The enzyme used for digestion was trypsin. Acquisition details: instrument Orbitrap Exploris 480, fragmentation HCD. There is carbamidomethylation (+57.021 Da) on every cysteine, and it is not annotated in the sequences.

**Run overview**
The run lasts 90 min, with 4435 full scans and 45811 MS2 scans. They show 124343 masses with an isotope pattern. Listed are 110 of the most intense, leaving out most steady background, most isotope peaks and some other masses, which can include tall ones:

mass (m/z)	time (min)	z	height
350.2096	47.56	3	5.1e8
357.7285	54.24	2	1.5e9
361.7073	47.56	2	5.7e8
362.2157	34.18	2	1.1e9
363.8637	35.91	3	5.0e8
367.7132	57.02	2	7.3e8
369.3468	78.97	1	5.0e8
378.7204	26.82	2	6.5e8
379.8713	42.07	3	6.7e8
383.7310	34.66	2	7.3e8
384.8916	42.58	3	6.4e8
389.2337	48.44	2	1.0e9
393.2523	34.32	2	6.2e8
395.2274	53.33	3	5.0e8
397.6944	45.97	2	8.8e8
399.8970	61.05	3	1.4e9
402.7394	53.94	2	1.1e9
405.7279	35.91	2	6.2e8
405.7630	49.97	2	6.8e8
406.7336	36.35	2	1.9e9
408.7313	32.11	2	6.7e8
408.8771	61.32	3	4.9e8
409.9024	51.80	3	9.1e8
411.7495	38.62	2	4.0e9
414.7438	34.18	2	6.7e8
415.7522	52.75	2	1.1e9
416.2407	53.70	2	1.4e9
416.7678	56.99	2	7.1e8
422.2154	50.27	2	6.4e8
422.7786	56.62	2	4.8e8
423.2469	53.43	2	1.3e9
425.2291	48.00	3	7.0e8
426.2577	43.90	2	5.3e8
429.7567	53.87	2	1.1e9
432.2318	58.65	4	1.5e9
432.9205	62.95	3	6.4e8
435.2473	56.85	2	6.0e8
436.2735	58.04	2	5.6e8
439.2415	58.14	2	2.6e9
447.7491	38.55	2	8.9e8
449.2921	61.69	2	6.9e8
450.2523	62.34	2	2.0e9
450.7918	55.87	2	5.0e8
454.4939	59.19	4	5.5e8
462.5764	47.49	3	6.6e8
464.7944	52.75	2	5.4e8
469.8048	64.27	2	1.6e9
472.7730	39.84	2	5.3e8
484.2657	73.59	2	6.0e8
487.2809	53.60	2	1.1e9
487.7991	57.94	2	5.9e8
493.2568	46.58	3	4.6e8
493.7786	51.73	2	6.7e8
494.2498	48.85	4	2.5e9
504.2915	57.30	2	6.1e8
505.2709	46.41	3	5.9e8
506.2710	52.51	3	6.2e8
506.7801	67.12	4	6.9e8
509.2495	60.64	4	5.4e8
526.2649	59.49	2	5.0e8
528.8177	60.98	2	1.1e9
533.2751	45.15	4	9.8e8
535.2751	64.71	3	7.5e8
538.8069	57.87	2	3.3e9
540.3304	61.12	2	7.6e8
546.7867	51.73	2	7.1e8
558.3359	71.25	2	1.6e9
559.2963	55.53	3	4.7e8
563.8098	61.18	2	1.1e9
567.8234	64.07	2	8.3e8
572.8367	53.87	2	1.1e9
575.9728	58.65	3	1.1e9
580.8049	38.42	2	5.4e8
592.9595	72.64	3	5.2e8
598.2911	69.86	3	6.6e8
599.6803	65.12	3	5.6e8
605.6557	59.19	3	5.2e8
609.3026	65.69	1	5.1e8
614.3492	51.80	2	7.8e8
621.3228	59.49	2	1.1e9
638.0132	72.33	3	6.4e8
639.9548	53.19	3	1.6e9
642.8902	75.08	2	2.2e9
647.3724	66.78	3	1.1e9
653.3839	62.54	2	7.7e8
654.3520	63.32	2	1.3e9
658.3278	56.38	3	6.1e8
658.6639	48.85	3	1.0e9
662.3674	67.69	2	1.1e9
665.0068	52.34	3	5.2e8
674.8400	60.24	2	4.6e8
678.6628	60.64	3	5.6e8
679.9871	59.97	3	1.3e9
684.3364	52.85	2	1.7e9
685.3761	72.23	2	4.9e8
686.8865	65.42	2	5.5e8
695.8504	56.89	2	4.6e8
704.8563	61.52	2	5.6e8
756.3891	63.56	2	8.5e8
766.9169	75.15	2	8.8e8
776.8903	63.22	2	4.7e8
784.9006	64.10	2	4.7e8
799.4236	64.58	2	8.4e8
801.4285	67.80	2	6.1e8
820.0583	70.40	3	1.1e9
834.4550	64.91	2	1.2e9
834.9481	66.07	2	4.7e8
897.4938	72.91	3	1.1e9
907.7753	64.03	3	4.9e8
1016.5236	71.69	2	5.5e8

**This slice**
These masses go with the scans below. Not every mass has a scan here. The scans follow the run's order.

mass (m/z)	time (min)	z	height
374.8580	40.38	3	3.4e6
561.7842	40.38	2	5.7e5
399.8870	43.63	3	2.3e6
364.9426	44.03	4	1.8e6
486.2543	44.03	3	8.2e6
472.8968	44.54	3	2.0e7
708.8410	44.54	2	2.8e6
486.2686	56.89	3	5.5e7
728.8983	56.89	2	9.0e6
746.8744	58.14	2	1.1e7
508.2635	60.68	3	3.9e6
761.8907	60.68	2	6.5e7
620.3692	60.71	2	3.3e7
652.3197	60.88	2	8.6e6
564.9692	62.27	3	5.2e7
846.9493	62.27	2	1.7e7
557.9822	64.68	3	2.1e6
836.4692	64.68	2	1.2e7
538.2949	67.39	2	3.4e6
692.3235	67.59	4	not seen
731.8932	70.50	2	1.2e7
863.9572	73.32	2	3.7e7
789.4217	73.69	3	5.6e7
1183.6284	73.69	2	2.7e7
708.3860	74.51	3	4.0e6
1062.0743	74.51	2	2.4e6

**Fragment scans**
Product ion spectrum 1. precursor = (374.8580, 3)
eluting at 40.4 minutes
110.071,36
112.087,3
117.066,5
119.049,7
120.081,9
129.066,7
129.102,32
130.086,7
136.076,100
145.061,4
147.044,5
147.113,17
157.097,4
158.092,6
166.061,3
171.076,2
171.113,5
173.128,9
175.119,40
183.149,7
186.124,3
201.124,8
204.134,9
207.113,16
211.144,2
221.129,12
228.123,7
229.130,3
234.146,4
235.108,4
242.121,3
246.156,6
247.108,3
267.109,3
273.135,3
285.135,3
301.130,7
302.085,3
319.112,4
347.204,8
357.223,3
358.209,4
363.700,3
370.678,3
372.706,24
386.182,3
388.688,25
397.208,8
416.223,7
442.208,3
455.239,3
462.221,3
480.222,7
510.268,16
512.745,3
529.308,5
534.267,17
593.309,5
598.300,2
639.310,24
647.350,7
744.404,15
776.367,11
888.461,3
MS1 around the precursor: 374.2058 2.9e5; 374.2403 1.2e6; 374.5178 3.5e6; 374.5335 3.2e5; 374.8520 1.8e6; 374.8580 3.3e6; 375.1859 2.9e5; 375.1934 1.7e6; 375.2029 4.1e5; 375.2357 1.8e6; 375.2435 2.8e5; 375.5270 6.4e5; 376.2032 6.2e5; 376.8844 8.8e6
Proposed peptide: YAGSPIHYSK
ID confidence: very high, 99%
Peak identities: y1 = 147.113, y2 = 234.146, y3 = 397.208, y4 = 534.267, y5 = 647.350, y6 = 744.404, y6²⁺ = 372.706, y7²⁺ = 416.223, y8 = 888.461, b2 = 235.108, y1-H2O = 129.102, y1-NH3 = 130.086, y6-H2O²⁺ = 363.700, a2 = 207.113, int(GS-CO) = 117.066, int(AG) = 129.066, int(GS) = 145.061, int(PI-CO) = 183.149, int(PI) = 211.144, int(HY-CO) = 273.135, int(HY) = 301.130, int(PIHYS) = 598.300, H immonium = 110.071, Y immonium = 136.076
Probably co-isolated: PTFHEYTAR (3+), giving y1 = 175.119, y2 = 246.156, y3 = 347.204, y4 = 510.268, y5 = 639.310, y6 = 776.367

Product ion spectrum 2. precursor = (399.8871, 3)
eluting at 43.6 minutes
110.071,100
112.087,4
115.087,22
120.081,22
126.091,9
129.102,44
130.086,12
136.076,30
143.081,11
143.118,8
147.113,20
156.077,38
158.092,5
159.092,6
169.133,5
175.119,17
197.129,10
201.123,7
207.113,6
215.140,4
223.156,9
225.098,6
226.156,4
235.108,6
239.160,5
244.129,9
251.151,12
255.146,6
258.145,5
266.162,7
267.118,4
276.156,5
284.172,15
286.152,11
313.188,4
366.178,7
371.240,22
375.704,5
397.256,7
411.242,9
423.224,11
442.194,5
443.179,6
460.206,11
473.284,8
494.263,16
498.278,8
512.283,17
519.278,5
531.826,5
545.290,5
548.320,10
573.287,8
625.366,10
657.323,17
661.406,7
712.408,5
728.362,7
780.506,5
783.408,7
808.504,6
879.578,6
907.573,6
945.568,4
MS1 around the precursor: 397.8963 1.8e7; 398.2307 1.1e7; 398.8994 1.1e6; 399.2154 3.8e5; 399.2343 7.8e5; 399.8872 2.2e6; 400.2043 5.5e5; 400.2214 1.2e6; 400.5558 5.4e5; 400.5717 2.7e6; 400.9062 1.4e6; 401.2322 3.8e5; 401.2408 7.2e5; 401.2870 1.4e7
Proposed peptide: KDSEILDIHK
ID confidence: very high, 99%
Peak identities: y1 = 147.113, y2 = 284.172, y3 = 397.256, y4 = 512.283, y5 = 625.366, y5²⁺ = 313.188, b2 = 244.129, b4 = 460.206, b5 = 573.287, y1-H2O = 129.102, y1-NH3 = 130.086, y2-H2O = 266.162, b4-H2O = 442.194, b4-NH3 = 443.179, a5 = 545.290, int(DIH) = 366.178, H immonium = 110.071

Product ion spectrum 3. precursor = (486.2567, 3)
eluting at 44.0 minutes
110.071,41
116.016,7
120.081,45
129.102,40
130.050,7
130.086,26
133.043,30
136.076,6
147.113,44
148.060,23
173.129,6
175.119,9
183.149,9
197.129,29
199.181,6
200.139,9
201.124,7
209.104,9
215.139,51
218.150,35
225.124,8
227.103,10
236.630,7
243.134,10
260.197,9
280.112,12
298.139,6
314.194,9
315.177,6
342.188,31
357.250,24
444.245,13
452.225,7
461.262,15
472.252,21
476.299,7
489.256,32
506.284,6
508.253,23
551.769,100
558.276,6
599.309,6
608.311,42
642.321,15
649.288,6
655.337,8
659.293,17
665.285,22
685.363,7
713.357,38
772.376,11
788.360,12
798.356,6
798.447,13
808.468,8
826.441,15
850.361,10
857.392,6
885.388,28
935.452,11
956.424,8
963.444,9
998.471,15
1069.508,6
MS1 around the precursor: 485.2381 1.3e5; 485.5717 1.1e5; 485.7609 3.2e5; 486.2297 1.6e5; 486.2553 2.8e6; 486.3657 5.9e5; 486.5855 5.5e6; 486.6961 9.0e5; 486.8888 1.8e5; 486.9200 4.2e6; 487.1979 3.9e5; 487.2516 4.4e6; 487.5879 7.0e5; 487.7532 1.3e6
Proposed peptide: RGGAFCSNLHPIK
ID confidence: very high, 99%
Peak identities: y1 = 147.113, y2 = 260.197, y3 = 357.250, y7 = 808.468, b4 = 342.188, b5 = 489.256, b6 = 649.288, b8 = 850.361, b9 = 963.444, y1-H2O = 129.102, y1-NH3 = 130.086, y4-H2O = 476.299, a4 = 314.194, a5 = 461.262, a9 = 935.452, int(SNLH) = 452.225, H immonium = 110.071, F immonium = 120.081, C(cam) immonium = 133.043

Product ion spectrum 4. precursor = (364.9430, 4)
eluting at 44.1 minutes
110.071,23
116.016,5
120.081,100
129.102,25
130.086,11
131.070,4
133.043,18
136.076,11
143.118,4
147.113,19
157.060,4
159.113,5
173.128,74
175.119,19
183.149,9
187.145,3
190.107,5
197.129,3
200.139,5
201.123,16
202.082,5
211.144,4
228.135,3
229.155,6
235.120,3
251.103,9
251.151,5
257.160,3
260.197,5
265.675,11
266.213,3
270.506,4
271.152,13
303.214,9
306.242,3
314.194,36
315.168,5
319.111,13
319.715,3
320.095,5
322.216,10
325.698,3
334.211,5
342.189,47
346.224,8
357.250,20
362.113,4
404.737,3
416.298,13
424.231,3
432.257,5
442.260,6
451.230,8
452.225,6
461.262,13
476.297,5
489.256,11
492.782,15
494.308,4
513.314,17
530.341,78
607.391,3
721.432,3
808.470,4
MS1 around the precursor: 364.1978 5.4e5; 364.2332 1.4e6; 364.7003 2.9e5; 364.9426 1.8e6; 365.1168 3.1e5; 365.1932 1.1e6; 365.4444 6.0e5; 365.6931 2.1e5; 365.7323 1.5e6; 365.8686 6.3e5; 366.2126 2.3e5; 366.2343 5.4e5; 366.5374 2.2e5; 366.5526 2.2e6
Same neutral mass as scan 3, at another charge and at about the same time. The peaks in common include scan 3's b4, b5, y1, y2, y3 and y7.
Proposed peptide: RGGAFCSNLHPIK
ID confidence: very high, 99%
Peak identities: y1 = 147.113, y2 = 260.197, y3 = 357.250, y4 = 494.308, y5 = 607.391, y6 = 721.432, y7 = 808.470, y7²⁺ = 404.737, b3 = 271.152, b4 = 342.189, b5 = 489.256, y1-H2O = 129.102, y1-NH3 = 130.086, y4-H2O = 476.297, a4 = 314.194, a5 = 461.262, int(SNL) = 315.168, int(CSN) = 362.113, int(SNLH) = 452.225, H immonium = 110.071, F immonium = 120.081, C(cam) immonium = 133.043

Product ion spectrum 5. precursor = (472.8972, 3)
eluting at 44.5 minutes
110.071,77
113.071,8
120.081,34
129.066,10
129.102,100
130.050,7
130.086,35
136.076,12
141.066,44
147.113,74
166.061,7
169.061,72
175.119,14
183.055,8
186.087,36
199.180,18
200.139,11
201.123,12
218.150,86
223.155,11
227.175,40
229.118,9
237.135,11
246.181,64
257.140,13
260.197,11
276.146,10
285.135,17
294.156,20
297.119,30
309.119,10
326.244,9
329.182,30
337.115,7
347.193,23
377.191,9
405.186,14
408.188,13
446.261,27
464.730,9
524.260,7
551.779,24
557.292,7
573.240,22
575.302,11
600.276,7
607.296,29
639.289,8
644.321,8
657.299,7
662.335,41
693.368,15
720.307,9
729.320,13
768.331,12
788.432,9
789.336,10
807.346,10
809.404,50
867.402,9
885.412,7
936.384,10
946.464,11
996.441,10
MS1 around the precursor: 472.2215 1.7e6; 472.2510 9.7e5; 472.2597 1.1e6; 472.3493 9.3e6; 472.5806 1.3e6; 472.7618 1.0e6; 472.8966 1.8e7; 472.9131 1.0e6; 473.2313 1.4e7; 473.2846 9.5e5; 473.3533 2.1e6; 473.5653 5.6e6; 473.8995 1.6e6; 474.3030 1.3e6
Proposed peptide: EGQGVHFSEVEAK
ID confidence: very high, 99%
Peak identities: y1 = 147.113, y2 = 218.150, y3 = 347.193, y4 = 446.261, y5 = 575.302, y6 = 662.335, y7 = 809.404, y8 = 946.464, y10²⁺ = 551.779, y12²⁺ = 644.321, y1-H2O = 129.102, y1-NH3 = 130.086, y2-H2O = 200.139, y2-NH3 = 201.123, y3-H2O = 329.182, y5-H2O = 557.292, y8-H2O²⁺ = 464.730, y11-NH3²⁺ = 607.296, b2-H2O = 169.061, b3-H2O = 297.119, int(GQ) = 186.087, int(EV) = 229.118, int(VH) = 237.135, int(HF-CO) = 257.140, int(HF) = 285.135, int(GVH) = 294.156, H immonium = 110.071, F immonium = 120.081

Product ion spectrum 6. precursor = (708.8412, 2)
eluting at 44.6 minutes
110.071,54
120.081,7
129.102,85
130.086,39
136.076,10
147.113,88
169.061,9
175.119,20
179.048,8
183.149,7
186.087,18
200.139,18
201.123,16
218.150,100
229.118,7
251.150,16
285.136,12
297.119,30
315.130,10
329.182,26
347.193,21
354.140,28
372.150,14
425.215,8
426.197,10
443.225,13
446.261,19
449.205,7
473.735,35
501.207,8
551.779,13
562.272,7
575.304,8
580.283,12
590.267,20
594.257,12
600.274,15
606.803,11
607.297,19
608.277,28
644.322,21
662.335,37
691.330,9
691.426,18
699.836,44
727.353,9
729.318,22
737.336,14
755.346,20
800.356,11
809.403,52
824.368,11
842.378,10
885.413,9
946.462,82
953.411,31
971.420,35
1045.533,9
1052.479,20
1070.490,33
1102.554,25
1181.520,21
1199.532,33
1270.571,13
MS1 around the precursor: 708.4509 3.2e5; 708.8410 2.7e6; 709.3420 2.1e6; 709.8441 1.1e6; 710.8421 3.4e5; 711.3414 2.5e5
Same neutral mass as scan 5, in a different charge state and at about the same time. Shared peaks include scan 5's y3, y4, y5, y6, y7, y8, y10²⁺ and y12²⁺.
Proposed peptide: EGQGVHFSEVEAK
ID confidence: very high, 99%
Peak identities: y1 = 147.113, y2 = 218.150, y3 = 347.193, y4 = 446.261, y5 = 575.304, y6 = 662.335, y7 = 809.403, y8 = 946.462, y8²⁺ = 473.735, y9 = 1045.533, y10 = 1102.554, y10²⁺ = 551.779, y12²⁺ = 644.322, b3 = 315.130, b4 = 372.150, b6 = 608.277, b7 = 755.346, b8 = 842.378, b9 = 971.420, b10 = 1070.490, b11 = 1199.532, b11²⁺ = 600.274, b12 = 1270.571, y1-H2O = 129.102, y1-NH3 = 130.086, y2-H2O = 200.139, y2-NH3 = 201.123, y3-H2O = 329.182, y11-H2O²⁺ = 606.803, y11-NH3²⁺ = 607.297, b2-H2O = 169.061, b3-H2O = 297.119, b4-H2O = 354.140, b6-H2O = 590.267, b7-H2O = 737.336, b8-H2O = 824.368, b9-H2O = 953.411, b10-H2O = 1052.479, b11-H2O = 1181.520, a6 = 580.283, a7 = 727.353, parent-H2O²⁺ = 699.836, int(GQ) = 186.087, int(EV) = 229.118, int(HF) = 285.136, int(HFSE) = 501.207, H immonium = 110.071, F immonium = 120.081

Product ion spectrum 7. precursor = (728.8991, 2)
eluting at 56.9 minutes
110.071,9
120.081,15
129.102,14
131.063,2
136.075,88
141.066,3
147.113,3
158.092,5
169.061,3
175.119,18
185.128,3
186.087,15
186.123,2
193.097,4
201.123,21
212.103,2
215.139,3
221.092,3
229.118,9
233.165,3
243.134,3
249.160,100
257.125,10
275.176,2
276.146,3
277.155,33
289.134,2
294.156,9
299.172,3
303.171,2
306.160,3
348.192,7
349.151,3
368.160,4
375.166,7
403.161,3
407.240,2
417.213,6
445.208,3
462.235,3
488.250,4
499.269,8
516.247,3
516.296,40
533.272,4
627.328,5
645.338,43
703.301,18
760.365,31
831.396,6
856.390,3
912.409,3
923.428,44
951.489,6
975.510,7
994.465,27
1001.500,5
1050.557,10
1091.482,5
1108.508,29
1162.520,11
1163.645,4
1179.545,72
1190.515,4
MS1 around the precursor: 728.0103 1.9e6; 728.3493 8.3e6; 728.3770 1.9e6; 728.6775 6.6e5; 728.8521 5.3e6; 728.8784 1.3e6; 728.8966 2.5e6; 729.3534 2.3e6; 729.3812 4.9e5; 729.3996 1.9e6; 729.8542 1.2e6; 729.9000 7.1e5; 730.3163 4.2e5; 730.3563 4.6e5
Proposed peptide: GVHIVTVNDYLAR
ID confidence: high, 90%
Peak identities: y1 = 175.119, y8 = 951.489, y9 = 1050.557, y10 = 1163.645, b3 = 294.156, b4 = 407.240, y1-NH3 = 158.092, y7-NH3²⁺ = 417.213, b3-H2O = 276.146, a2 = 129.102, H immonium = 110.071, Y immonium = 136.075
Probably co-isolated: YIANAYDEPLMR (2+), giving b2 = 277.155, y2 = 306.160, b3 = 348.192, b4 = 462.235, y4 = 516.296, b5 = 533.272, y5 = 645.338, y6 = 760.365, y7 = 923.428, y8 = 994.465, y9 = 1108.508, y10 = 1179.545

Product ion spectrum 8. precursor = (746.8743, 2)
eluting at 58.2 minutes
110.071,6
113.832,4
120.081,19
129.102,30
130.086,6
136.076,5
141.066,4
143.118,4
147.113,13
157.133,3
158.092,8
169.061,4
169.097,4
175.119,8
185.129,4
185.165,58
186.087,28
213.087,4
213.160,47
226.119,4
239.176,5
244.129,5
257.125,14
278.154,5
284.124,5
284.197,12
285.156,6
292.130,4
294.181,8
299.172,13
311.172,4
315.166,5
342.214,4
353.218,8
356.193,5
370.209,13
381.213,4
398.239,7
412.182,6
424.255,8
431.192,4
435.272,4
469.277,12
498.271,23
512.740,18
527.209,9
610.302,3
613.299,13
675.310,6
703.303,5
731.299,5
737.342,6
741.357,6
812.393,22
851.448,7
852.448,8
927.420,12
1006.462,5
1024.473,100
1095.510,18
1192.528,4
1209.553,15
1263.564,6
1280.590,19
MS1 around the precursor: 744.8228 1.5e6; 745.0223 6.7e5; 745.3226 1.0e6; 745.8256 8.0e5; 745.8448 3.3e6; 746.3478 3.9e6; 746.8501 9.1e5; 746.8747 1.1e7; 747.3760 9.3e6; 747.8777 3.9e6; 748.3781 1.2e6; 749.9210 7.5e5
Proposed peptide: VLANAPDAQDGFFK
ID confidence: very high, 99%
Peak identities: y1 = 147.113, y2 = 294.181, y4 = 498.271, y5 = 613.299, y6 = 741.357, y7 = 812.393, y8 = 927.420, y9 = 1024.473, y9²⁺ = 512.740, y10 = 1095.510, y11 = 1209.553, y12 = 1280.590, b2 = 213.160, b3 = 284.197, b4 = 398.239, b5 = 469.277, y1-H2O = 129.102, y1-NH3 = 130.086, y9-H2O = 1006.462, y11-NH3 = 1192.528, y12-NH3 = 1263.564, b4-NH3 = 381.213, a2 = 185.165, int(LA-CO) = 157.133, int(AN-CO) = 158.092, int(AP) = 169.097, int(LA) = 185.129, int(AN) = 186.087, int(PD) = 213.087, int(ANA) = 257.125, int(APD) = 284.124, int(LAN) = 299.172, int(LANA) = 370.209, int(PDAQ) = 412.182, int(PDAQD) = 527.209, F immonium = 120.081

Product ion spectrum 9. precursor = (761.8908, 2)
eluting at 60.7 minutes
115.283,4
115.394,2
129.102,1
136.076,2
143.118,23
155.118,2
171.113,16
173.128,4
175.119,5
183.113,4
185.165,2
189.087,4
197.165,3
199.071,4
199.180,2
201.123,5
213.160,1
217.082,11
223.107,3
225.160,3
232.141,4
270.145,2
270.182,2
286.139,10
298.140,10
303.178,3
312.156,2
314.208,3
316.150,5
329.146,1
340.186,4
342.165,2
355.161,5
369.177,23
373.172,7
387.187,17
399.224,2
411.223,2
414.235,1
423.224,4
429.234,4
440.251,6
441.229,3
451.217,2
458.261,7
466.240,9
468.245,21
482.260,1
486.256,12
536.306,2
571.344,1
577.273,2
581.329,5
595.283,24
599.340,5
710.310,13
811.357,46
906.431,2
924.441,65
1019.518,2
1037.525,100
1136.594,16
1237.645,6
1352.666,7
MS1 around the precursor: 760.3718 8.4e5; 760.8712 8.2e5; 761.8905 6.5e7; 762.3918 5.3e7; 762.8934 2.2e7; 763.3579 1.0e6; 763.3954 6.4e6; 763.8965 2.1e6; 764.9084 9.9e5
Proposed peptide: GIDTVIITDEYAGR
ID confidence: very high, 99%
Peak identities: y1 = 175.119, y2 = 232.141, y3 = 303.178, y4 = 466.240, y5 = 595.283, y6 = 710.310, y7 = 811.357, y8 = 924.441, y9 = 1037.525, y10 = 1136.594, y11 = 1237.645, y12 = 1352.666, b2 = 171.113, b3 = 286.139, b4 = 387.187, b5 = 486.256, b6 = 599.340, y5-H2O = 577.273, y8-H2O = 906.431, y9-H2O = 1019.518, b4-H2O = 369.177, b5-H2O = 468.245, b6-H2O = 581.329, a2 = 143.118, a5 = 458.261, a6 = 571.344, int(TV-CO) = 173.128, int(TV-H2O) = 183.113, int(VI-CO) = 185.165, int(DT-CO) = 189.087, int(DT-H2O) = 199.071, int(TV) = 201.123, int(VI) = 213.160, int(DT) = 217.082, int(DTV-H2O) = 298.140, int(TVI) = 314.208, int(DTV) = 316.150, int(IDTV) = 429.234, Y immonium = 136.076

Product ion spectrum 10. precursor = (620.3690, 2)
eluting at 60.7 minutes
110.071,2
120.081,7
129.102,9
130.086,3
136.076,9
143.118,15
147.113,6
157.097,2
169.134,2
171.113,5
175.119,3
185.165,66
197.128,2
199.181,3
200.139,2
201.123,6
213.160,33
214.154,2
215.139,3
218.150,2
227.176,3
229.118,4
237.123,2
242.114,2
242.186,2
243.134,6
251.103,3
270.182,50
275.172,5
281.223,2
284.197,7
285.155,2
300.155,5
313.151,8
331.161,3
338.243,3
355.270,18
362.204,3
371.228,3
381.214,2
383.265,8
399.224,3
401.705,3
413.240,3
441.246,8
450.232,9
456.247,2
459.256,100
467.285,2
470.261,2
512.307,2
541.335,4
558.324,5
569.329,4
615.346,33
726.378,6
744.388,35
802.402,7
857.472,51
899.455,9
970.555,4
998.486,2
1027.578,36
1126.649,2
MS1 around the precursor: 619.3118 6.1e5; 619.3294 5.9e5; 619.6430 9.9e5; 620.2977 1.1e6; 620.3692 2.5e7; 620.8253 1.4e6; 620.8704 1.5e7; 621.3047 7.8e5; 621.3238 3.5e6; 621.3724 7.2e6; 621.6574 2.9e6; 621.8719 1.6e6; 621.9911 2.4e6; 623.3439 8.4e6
Proposed peptide: LVGILEGVPSGAK
ID confidence: very high, 99%
Peak identities: y1 = 147.113, y2 = 218.150, y3 = 275.172, y4 = 362.204, y5 = 459.256, y6 = 558.324, y7 = 615.346, y8 = 744.388, y9 = 857.472, y10 = 970.555, y11 = 1027.578, y12 = 1126.649, b2 = 213.160, b3 = 270.182, b4 = 383.265, y1-H2O = 129.102, y1-NH3 = 130.086, y2-H2O = 200.139, y2-NH3 = 201.123, y5-H2O = 441.246, y8-H2O = 726.378, a2 = 185.165, a3 = 242.186, a4 = 355.270, int(GI-CO) = 143.118, int(VG) = 157.097, int(VP-CO) = 169.134, int(GI) = 171.113, int(VP) = 197.128, int(IL-CO) = 199.181, int(LE-CO) = 215.139, int(IL) = 227.176, int(PSG) = 242.114, int(LE) = 243.134, int(GIL) = 284.197, int(LEG) = 300.155, int(PSGA) = 313.151, int(LEGV) = 399.224, int(GILE) = 413.240

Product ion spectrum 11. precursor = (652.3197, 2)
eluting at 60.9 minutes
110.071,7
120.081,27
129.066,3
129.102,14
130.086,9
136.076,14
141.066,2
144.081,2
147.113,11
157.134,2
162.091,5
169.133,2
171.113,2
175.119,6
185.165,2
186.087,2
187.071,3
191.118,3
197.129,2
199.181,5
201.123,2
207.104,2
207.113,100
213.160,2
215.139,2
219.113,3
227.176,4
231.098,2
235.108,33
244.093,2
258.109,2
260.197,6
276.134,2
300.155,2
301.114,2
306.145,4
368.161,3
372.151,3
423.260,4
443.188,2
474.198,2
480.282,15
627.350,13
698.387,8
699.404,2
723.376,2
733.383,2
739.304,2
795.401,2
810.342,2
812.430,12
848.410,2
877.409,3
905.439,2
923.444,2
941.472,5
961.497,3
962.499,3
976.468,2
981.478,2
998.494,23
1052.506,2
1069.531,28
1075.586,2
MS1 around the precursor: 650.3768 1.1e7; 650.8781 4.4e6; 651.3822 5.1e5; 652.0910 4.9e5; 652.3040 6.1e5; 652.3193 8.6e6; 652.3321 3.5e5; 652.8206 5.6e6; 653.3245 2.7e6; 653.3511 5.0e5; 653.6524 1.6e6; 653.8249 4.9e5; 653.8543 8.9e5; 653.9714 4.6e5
Proposed peptide: SFAGENAFGYLK
ID confidence: very high, 99%
Peak identities: y1 = 147.113, y2 = 260.197, y3 = 423.260, y4 = 480.282, y5 = 627.350, y6 = 698.387, y7 = 812.430, y8 = 941.472, y9 = 998.494, y10 = 1069.531, b2 = 235.108, b3 = 306.145, y1-H2O = 129.102, y1-NH3 = 130.086, y7-NH3 = 795.401, y10-NH3 = 1052.506, b5-H2O = 474.198, a2 = 207.113, int(AG) = 129.066, int(NA) = 186.087, int(GE) = 187.071, int(FA-CO) = 191.118, int(FA) = 219.113, int(EN) = 244.093, int(AGE) = 258.109, int(FAG) = 276.134, int(GEN) = 301.114, int(FGY) = 368.161, int(AGEN) = 372.151, F immonium = 120.081, Y immonium = 136.076

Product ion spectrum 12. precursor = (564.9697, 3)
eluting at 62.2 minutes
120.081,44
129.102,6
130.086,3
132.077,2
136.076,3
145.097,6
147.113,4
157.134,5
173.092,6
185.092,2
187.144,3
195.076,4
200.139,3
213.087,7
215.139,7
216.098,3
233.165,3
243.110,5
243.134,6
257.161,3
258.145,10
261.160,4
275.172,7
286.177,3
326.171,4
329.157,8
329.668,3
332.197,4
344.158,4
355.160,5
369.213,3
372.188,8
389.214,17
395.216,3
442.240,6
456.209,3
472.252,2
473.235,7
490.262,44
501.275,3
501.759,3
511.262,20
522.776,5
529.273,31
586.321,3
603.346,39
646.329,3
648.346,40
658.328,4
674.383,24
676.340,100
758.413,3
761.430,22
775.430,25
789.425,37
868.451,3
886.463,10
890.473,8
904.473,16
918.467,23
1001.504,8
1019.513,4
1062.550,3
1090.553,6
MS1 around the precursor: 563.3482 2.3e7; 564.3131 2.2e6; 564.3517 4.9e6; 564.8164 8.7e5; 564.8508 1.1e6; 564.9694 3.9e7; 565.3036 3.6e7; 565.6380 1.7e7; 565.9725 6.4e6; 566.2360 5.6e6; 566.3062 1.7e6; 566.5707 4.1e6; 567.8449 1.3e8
Proposed peptide: RGDLSFLETAITNQK
ID confidence: very high, 99%
Peak identities: y1 = 147.113, y2 = 275.172, y3 = 389.214, y4 = 490.262, y5 = 603.346, y6 = 674.383, y7 = 775.430, y8 = 904.473, b3 = 329.157, b4 = 442.240, b5 = 529.273, b6 = 676.340, b7 = 789.425, b7²⁺ = 395.216, b8 = 918.467, b9 = 1019.513, b10 = 1090.553, y1-H2O = 129.102, y1-NH3 = 130.086, y2-H2O = 257.161, y2-NH3 = 258.145, y3-NH3 = 372.188, y4-H2O = 472.252, y4-NH3 = 473.235, y5-NH3 = 586.321, y8-H2O = 886.463, b5-H2O = 511.262, b6-H2O = 658.328, b6-H2O²⁺ = 329.668, b9-H2O = 1001.504, a5 = 501.275, a6 = 648.346, a7 = 761.430, a8 = 890.473, int(TA-CO) = 145.097, int(TA) = 173.092, int(IT-CO) = 187.144, int(IT) = 215.139, int(TN) = 216.098, int(FL-CO) = 233.165, int(NQ) = 243.110, int(LE) = 243.134, int(FL) = 261.160, int(TAI) = 286.177, int(TNQ) = 344.158, F immonium = 120.081

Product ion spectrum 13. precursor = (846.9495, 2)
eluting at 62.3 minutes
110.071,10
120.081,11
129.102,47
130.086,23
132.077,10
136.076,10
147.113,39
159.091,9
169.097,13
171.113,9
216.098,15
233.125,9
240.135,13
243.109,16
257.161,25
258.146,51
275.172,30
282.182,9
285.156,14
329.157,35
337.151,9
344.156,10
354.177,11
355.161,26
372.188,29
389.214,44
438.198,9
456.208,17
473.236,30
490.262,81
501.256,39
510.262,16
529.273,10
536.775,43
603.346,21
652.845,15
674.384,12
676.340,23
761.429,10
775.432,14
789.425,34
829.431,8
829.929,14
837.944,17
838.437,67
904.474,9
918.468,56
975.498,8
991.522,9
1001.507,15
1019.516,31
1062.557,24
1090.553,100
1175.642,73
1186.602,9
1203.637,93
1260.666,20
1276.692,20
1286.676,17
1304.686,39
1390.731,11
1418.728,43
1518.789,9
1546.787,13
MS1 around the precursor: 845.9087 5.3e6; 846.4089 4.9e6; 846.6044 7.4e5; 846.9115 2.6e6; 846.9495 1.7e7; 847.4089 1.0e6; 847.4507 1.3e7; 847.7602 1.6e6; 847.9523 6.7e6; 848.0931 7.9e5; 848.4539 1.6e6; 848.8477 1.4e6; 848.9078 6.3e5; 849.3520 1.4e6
Same neutral mass as scan 12, in a different charge state and at about the same time. The peaks in common include scan 12's y1, y2, y3, y4, y5, y6, y7 and y8.
Proposed peptide: RGDLSFLETAITNQK
ID confidence: very high, 99%
Peak identities: y1 = 147.113, y2 = 275.172, y3 = 389.214, y4 = 490.262, y5 = 603.346, y6 = 674.384, y7 = 775.432, y8 = 904.474, b3 = 329.157, b5 = 529.273, b6 = 676.340, b7 = 789.425, b8 = 918.468, b9 = 1019.516, b9²⁺ = 510.262, b10 = 1090.553, b11 = 1203.637, b12 = 1304.686, b12²⁺ = 652.845, b13 = 1418.728, b14 = 1546.787, y1-H2O = 129.102, y1-NH3 = 130.086, y2-H2O = 257.161, y2-NH3 = 258.146, y3-NH3 = 372.188, y4-NH3 = 473.236, y14-H2O = 1518.789, b9-H2O = 1001.507, b9-H2O²⁺ = 501.256, b10-H2O²⁺ = 536.775, b11-NH3 = 1186.602, b12-H2O = 1286.676, a7 = 761.429, a9 = 991.522, a10 = 1062.557, a11 = 1175.642, a12 = 1276.692, a13 = 1390.731, parent-H2O²⁺ = 837.944, parent-NH3²⁺ = 838.437, int(TN) = 216.098, int(NQ) = 243.109, int(TNQ) = 344.156, F immonium = 120.081

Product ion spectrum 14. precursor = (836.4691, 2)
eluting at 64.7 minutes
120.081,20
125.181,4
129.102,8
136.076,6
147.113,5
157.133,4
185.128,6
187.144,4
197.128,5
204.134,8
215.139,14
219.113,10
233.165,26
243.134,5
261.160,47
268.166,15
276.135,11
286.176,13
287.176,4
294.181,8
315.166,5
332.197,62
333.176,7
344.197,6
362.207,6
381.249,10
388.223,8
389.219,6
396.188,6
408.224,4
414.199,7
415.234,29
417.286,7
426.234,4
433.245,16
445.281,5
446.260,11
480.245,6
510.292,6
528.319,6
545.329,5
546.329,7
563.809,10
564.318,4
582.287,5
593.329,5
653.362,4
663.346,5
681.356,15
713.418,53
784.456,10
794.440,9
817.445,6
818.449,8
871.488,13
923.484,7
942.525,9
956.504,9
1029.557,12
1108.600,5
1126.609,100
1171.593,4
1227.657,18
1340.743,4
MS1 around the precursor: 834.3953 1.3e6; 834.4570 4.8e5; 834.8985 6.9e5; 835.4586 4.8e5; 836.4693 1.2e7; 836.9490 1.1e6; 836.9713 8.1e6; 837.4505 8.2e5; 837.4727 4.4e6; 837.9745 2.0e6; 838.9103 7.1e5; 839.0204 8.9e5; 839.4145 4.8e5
Proposed peptide: IFALTPSASAPAVIEGK
ID confidence: very high, 99%
Peak identities: y1 = 147.113, y2 = 204.134, y3 = 333.176, y4 = 446.260, y5 = 545.329, y7 = 713.418, y8 = 784.456, y9 = 871.488, y10 = 942.525, y11 = 1029.557, y12 = 1126.609, y12²⁺ = 563.809, y13 = 1227.657, y14 = 1340.743, b2 = 261.160, b3 = 332.197, b4 = 445.281, b5 = 546.329, y1-H2O = 129.102, y3-H2O = 315.166, y12-H2O = 1108.600, b5-H2O = 528.319, a2 = 233.165, a4 = 417.286, int(AL-CO) = 157.133, int(AL) = 185.128, int(LT-CO) = 187.144, int(LT-H2O) = 197.128, int(LT) = 215.139, int(FA) = 219.113, int(IE) = 243.134, int(PAV) = 268.166, int(ALT) = 286.176, int(PAVI) = 381.249, int(PSASA) = 414.199, int(FALT) = 433.245, int(PAVIE) = 510.292, F immonium = 120.081

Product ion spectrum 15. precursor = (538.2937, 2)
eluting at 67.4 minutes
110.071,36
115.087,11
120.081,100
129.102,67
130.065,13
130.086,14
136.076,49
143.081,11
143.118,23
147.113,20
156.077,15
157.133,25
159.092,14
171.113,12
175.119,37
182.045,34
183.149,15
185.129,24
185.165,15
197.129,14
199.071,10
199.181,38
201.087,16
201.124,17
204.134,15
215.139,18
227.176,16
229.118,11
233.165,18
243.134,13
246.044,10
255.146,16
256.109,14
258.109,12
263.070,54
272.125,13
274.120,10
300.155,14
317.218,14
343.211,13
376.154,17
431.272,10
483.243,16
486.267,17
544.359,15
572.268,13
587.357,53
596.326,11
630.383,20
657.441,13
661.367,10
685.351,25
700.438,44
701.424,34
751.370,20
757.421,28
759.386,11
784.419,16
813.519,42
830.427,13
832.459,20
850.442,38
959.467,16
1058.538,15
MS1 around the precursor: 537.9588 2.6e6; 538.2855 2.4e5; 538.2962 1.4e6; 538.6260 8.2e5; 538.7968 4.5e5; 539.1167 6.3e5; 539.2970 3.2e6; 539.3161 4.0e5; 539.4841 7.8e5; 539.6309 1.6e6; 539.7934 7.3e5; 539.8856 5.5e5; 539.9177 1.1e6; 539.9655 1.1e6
Proposed peptide: DM[+15.9949]LIGELIR
ID confidence: moderate, 65%
Peak identities: y1 = 175.119, y5 = 587.357, y6 = 700.438, y7 = 813.519, b2 = 263.070, b3 = 376.154, b2-CH4SO = 199.071

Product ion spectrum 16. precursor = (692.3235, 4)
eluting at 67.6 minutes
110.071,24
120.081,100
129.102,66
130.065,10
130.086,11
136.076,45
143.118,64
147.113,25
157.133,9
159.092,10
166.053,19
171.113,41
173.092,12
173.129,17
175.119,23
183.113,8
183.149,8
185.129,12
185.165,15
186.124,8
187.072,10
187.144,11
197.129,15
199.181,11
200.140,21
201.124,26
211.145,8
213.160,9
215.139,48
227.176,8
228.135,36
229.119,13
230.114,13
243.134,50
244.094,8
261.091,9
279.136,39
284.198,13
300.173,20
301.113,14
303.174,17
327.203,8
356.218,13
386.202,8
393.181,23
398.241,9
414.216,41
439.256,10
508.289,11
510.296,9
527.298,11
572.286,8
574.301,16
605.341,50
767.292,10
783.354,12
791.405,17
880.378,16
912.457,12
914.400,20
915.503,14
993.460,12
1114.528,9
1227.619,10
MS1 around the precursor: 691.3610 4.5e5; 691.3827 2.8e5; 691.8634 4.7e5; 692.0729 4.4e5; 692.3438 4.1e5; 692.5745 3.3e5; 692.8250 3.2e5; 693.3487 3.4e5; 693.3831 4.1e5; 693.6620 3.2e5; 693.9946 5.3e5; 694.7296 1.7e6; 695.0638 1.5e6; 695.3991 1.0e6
Proposed peptide: KFNEPSFREEWDFDFGEPYGLR isolated at M+1
ID confidence: high, 90%
Peak identities: y1 = 175.119, y4 = 508.289, y5 = 605.341, y5²⁺ = 303.174, y7 = 791.405, y14²⁺ = 880.378, b12²⁺ = 783.354, b14²⁺ = 914.400, F immonium = 120.081, Y immonium = 136.076, W immonium = 159.092

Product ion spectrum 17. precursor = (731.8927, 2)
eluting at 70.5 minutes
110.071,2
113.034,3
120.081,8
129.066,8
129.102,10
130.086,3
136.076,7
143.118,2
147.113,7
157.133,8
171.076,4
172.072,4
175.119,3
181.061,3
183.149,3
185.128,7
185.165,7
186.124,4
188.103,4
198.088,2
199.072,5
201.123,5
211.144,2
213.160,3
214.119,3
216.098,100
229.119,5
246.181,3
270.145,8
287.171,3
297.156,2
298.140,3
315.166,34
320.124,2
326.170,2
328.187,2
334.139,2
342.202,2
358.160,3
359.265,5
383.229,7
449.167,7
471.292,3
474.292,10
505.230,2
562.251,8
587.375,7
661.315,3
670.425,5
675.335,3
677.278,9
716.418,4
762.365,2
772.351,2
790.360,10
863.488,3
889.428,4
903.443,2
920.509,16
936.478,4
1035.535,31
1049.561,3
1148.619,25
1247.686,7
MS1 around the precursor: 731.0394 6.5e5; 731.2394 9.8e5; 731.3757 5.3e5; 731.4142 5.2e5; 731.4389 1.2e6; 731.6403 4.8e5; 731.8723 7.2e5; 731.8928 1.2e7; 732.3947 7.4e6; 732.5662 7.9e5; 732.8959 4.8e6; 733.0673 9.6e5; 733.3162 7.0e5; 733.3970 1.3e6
Proposed peptide: TNVIDGFEIDLVK
ID confidence: very high, 99%
Peak identities: y1 = 147.113, y2 = 246.181, y3 = 359.265, y4 = 474.292, y5 = 587.375, y6 = 716.418, y7 = 863.488, y8 = 920.509, y9 = 1035.535, y10 = 1148.619, y11 = 1247.686, b2 = 216.098, b3 = 315.166, y1-H2O = 129.102, y1-NH3 = 130.086, b2-H2O = 198.088, b2-NH3 = 199.072, b3-H2O = 297.156, b3-NH3 = 298.140, a2 = 188.103, a3 = 287.171, int(VI-CO) = 185.165, int(NV-CO) = 186.124, int(ID-CO) = 201.123, int(VI) = 213.160, int(NV) = 214.119, int(ID) = 229.119, int(DGF) = 320.124, int(VID) = 328.187, int(GFE) = 334.139, int(IDL) = 342.202, int(EID) = 358.160, int(DGFE) = 449.167, int(FEID) = 505.230, F immonium = 120.081

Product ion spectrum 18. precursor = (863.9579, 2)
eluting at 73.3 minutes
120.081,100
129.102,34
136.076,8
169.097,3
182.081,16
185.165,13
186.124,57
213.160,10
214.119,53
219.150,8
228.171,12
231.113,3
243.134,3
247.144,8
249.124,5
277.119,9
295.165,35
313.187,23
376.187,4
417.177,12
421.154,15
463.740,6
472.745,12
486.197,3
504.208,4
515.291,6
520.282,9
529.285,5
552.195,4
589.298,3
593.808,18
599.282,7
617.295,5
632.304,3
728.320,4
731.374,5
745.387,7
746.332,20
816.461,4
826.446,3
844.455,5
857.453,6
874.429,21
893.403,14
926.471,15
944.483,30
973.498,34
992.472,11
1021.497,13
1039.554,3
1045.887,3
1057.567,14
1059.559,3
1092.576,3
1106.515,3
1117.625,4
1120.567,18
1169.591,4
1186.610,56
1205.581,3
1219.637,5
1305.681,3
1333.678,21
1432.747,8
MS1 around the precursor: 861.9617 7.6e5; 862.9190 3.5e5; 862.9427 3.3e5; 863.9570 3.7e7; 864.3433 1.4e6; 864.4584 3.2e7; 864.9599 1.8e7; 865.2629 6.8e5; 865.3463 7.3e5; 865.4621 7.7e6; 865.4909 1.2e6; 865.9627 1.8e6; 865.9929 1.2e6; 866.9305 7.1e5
Proposed peptide: NVVKPGFDSIEFVLY
ID confidence: very high, 99%
Peak identities: y1 = 182.081, y2 = 295.165, b2 = 214.119, b3 = 313.187, b8 = 857.453, b9 = 944.483, b9²⁺ = 472.745, b10 = 1057.567, b10²⁺ = 529.285, b11 = 1186.610, b11²⁺ = 593.808, b12 = 1333.678, b13 = 1432.747, b9-H2O = 926.471, b9-H2O²⁺ = 463.740, b10-H2O = 1039.554, b10-H2O²⁺ = 520.282, b11-NH3 = 1169.591, a2 = 186.124, a12 = 1305.681, int(VL-CO) = 185.165, int(VL) = 213.160, int(FV-CO) = 219.150, int(VK) = 228.171, int(IE) = 243.134, int(FV) = 247.144, int(EF-CO) = 249.124, int(EF) = 277.119, int(EFV) = 376.187, int(PGFD) = 417.177, int(PGFDS) = 504.208, int(PGFDSI) = 617.295, F immonium = 120.081, Y immonium = 136.076

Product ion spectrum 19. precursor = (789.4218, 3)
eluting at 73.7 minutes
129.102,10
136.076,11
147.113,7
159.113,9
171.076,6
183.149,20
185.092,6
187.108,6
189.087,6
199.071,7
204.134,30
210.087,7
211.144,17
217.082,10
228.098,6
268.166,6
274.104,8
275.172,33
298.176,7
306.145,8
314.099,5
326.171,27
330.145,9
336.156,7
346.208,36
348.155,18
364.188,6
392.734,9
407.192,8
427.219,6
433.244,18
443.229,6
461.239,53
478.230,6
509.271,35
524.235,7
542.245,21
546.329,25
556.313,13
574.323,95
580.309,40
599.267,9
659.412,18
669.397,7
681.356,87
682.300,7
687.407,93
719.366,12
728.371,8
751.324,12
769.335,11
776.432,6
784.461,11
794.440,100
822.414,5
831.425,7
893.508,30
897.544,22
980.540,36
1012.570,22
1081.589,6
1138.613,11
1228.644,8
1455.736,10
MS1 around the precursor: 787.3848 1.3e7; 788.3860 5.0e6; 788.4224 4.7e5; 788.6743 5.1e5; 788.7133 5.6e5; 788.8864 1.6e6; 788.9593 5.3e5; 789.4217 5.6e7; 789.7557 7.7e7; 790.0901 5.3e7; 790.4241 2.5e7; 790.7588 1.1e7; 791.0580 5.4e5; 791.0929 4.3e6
Proposed peptide: IPSYILPIDTDGTSVLTAYAAGK
ID confidence: very high, 99%
Peak identities: y1 = 147.113, y2 = 204.134, y3 = 275.172, y4 = 346.208, y5 = 509.271, y6 = 580.309, y7 = 681.356, y8 = 794.440, y9 = 893.508, y10 = 980.540, y11 = 1081.589, y12 = 1138.613, b2 = 211.144, b3 = 298.176, b4 = 461.239, b5 = 574.323, b6 = 687.407, b7 = 784.461, b8 = 897.544, b9 = 1012.570, b11 = 1228.644, y1-H2O = 129.102, y2-NH3 = 187.108, y8-H2O = 776.432, y17-H2O²⁺ = 831.425, b4-H2O = 443.229, b5-H2O = 556.313, b6-H2O = 669.397, b14-H2O = 1455.736, a2 = 183.149, a4 = 433.244, a5 = 546.329, a6 = 659.412, int(TS-H2O) = 171.076, int(PS) = 185.092, int(TS) = 189.087, int(DT-H2O) = 199.071, int(DT) = 217.082, int(TDG) = 274.104, int(AYA) = 306.145, int(PID) = 326.171, int(PSY-H2O) = 330.145, int(TAY) = 336.156, int(PSY) = 348.155, int(SYI) = 364.188, int(TAYA) = 407.192, int(PIDT) = 427.219, int(PIDTD) = 542.245, int(PIDTDG) = 599.267, Y immonium = 136.076

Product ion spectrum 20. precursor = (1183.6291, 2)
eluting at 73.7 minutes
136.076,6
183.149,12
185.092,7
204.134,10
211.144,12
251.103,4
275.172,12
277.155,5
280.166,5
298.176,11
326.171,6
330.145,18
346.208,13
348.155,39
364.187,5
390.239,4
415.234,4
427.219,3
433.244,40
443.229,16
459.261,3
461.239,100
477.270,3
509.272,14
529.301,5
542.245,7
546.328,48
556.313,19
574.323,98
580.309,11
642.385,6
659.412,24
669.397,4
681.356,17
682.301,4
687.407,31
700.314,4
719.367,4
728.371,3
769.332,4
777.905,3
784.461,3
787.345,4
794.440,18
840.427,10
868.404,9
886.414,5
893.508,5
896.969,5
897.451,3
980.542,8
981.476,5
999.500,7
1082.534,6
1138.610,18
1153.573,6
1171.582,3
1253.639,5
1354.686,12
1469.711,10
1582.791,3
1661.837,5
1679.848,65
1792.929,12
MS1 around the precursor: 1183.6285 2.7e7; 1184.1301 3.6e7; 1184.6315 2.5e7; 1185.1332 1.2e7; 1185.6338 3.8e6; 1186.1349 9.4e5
The same neutral mass as scan 19, in a different charge state and at about the same time. Recurring here: that scan's y4, y5, y6, y7, y8, y9, y10 and y12.
Proposed peptide: IPSYILPIDTDGTSVLTAYAAGK
ID confidence: very high, 99%
Peak identities: y2 = 204.134, y3 = 275.172, y4 = 346.208, y5 = 509.272, y6 = 580.309, y7 = 681.356, y8 = 794.440, y9 = 893.508, y10 = 980.542, y12 = 1138.610, y13 = 1253.639, y14 = 1354.686, y15 = 1469.711, y16 = 1582.791, y17 = 1679.848, y17²⁺ = 840.427, y18 = 1792.929, y18²⁺ = 896.969, b2 = 211.144, b3 = 298.176, b4 = 461.239, b5 = 574.323, b6 = 687.407, b7 = 784.461, y17-H2O = 1661.837, b3-H2O = 280.166, b4-H2O = 443.229, b5-H2O = 556.313, b6-H2O = 669.397, a2 = 183.149, a4 = 433.244, a5 = 546.328, a6 = 659.412, int(PS) = 185.092, int(SY) = 251.103, int(YI) = 277.155, int(PID) = 326.171, int(PSY-H2O) = 330.145, int(PSY) = 348.155, int(SYI) = 364.187, int(YIL) = 390.239, int(PIDT) = 427.219, int(SYIL) = 477.270, int(PIDTD) = 542.245, Y immonium = 136.076

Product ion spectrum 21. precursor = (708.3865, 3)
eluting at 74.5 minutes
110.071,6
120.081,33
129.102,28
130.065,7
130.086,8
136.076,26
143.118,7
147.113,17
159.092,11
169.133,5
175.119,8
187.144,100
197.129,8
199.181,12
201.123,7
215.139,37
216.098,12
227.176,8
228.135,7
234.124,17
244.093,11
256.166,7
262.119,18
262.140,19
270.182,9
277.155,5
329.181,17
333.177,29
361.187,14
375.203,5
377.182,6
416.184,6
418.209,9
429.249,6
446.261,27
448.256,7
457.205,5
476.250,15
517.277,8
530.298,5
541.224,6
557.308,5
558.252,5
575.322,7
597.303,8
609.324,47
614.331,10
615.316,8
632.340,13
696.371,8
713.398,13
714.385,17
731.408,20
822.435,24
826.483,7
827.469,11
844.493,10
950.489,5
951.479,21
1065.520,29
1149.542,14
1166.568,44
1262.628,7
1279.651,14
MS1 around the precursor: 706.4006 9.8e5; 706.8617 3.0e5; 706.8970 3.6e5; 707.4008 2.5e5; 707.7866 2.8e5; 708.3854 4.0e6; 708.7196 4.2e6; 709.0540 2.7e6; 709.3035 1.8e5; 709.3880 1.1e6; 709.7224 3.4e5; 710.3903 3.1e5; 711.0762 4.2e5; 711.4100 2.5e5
Proposed peptide: TLNFVGVIITNENVYLADK
ID confidence: very high, 99%
Peak identities: y1 = 147.113, y2 = 262.140, y3 = 333.177, y4 = 446.261, y5 = 609.324, y7 = 822.435, y8 = 951.479, y9 = 1065.520, y10 = 1166.568, y11 = 1279.651, b2 = 215.139, b3 = 329.181, b4 = 476.250, b5 = 575.322, b6 = 632.340, b7 = 731.408, b8 = 844.493, y1-H2O = 129.102, y1-NH3 = 130.086, y10-NH3 = 1149.542, y11-NH3 = 1262.628, b2-H2O = 197.129, b5-H2O = 557.308, b6-H2O = 614.331, b6-NH3 = 615.316, b7-H2O = 713.398, b7-NH3 = 714.385, b8-H2O = 826.483, b8-NH3 = 827.469, a2 = 187.144, a4 = 448.256, int(II-CO) = 199.181, int(TN) = 216.098, int(II) = 227.176, int(LN) = 228.135, int(NF-CO) = 234.124, int(NE) = 244.093, int(VGV) = 256.166, int(NF) = 262.119, int(GVI) = 270.182, int(YL) = 277.155, int(NFV) = 361.187, int(LNF) = 375.203, int(NVY) = 377.182, int(NFVG) = 418.209, int(NENV) = 457.205, F immonium = 120.081, Y immonium = 136.076

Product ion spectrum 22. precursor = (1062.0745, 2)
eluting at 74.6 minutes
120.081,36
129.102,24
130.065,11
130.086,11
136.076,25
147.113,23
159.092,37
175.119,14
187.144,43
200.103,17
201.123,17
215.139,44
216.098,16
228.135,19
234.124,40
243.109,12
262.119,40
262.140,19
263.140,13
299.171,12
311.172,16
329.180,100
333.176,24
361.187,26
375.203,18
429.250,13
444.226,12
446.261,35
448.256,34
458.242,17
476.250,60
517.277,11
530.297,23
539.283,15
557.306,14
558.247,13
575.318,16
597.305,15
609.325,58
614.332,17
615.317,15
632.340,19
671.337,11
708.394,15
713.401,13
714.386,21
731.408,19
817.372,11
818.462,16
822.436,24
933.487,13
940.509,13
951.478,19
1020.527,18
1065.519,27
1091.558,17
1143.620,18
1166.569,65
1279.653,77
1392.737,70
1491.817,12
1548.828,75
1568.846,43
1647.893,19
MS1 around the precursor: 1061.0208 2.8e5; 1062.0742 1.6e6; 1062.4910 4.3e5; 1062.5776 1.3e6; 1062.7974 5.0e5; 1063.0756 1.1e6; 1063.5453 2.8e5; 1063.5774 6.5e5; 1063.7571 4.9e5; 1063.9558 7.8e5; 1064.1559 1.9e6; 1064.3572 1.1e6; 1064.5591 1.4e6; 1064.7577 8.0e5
The same neutral mass as scan 21, at another charge and at about the same time. Recurring here: scan 21's y3, y4, y5, y7, y8, y9, y10 and y11.
Proposed peptide: TLNFVGVIITNENVYLADK
ID confidence: very high, 99%
Peak identities: y1 = 147.113, y2 = 262.140, y3 = 333.176, y4 = 446.261, y5 = 609.325, y6 = 708.394, y7 = 822.436, y8 = 951.478, y9 = 1065.519, y10 = 1166.569, y11 = 1279.653, y12 = 1392.737, y13 = 1491.817, y14 = 1548.828, y15 = 1647.893, b2 = 215.139, b3 = 329.180, b4 = 476.250, b5 = 575.318, b6 = 632.340, b7 = 731.408, y1-H2O = 129.102, y1-NH3 = 130.086, b3-H2O = 311.172, b4-H2O = 458.242, b5-H2O = 557.306, b6-H2O = 614.332, b6-NH3 = 615.317, b7-H2O = 713.401, b7-NH3 = 714.386, a2 = 187.144, a4 = 448.256, int(TN) = 216.098, int(LN) = 228.135, int(NF-CO) = 234.124, int(NF) = 262.119, int(VY) = 263.140, int(NFV) = 361.187, int(LNF) = 375.203, F immonium = 120.081, Y immonium = 136.076

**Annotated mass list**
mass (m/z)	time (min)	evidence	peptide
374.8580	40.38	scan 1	YAGSPIHYSK
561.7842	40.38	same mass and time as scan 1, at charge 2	YAGSPIHYSK
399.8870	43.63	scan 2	KDSEILDIHK
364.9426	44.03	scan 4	RGGAFCSNLHPIK
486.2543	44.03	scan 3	RGGAFCSNLHPIK
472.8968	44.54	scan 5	EGQGVHFSEVEAK
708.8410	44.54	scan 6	EGQGVHFSEVEAK
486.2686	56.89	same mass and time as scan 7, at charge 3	GVHIVTVNDYLAR
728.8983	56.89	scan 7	GVHIVTVNDYLAR
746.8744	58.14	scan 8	VLANAPDAQDGFFK
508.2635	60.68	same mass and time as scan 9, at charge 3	GIDTVIITDEYAGR
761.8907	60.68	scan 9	GIDTVIITDEYAGR
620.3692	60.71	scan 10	LVGILEGVPSGAK
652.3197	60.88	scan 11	SFAGENAFGYLK
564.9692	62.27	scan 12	RGDLSFLETAITNQK
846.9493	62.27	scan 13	RGDLSFLETAITNQK
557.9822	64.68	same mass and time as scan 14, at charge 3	IFALTPSASAPAVIEGK
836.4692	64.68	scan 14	IFALTPSASAPAVIEGK
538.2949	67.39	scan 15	DM[+15.9949]LIGELIR (uncertain)
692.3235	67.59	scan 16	KFNEPSFREEWDFDFGEPYGLR isolated at M+1
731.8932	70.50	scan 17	TNVIDGFEIDLVK
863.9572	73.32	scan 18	NVVKPGFDSIEFVLY
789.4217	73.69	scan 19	IPSYILPIDTDGTSVLTAYAAGK
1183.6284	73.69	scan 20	IPSYILPIDTDGTSVLTAYAAGK
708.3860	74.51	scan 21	TLNFVGVIITNENVYLADK
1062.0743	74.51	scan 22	TLNFVGVIITNENVYLADK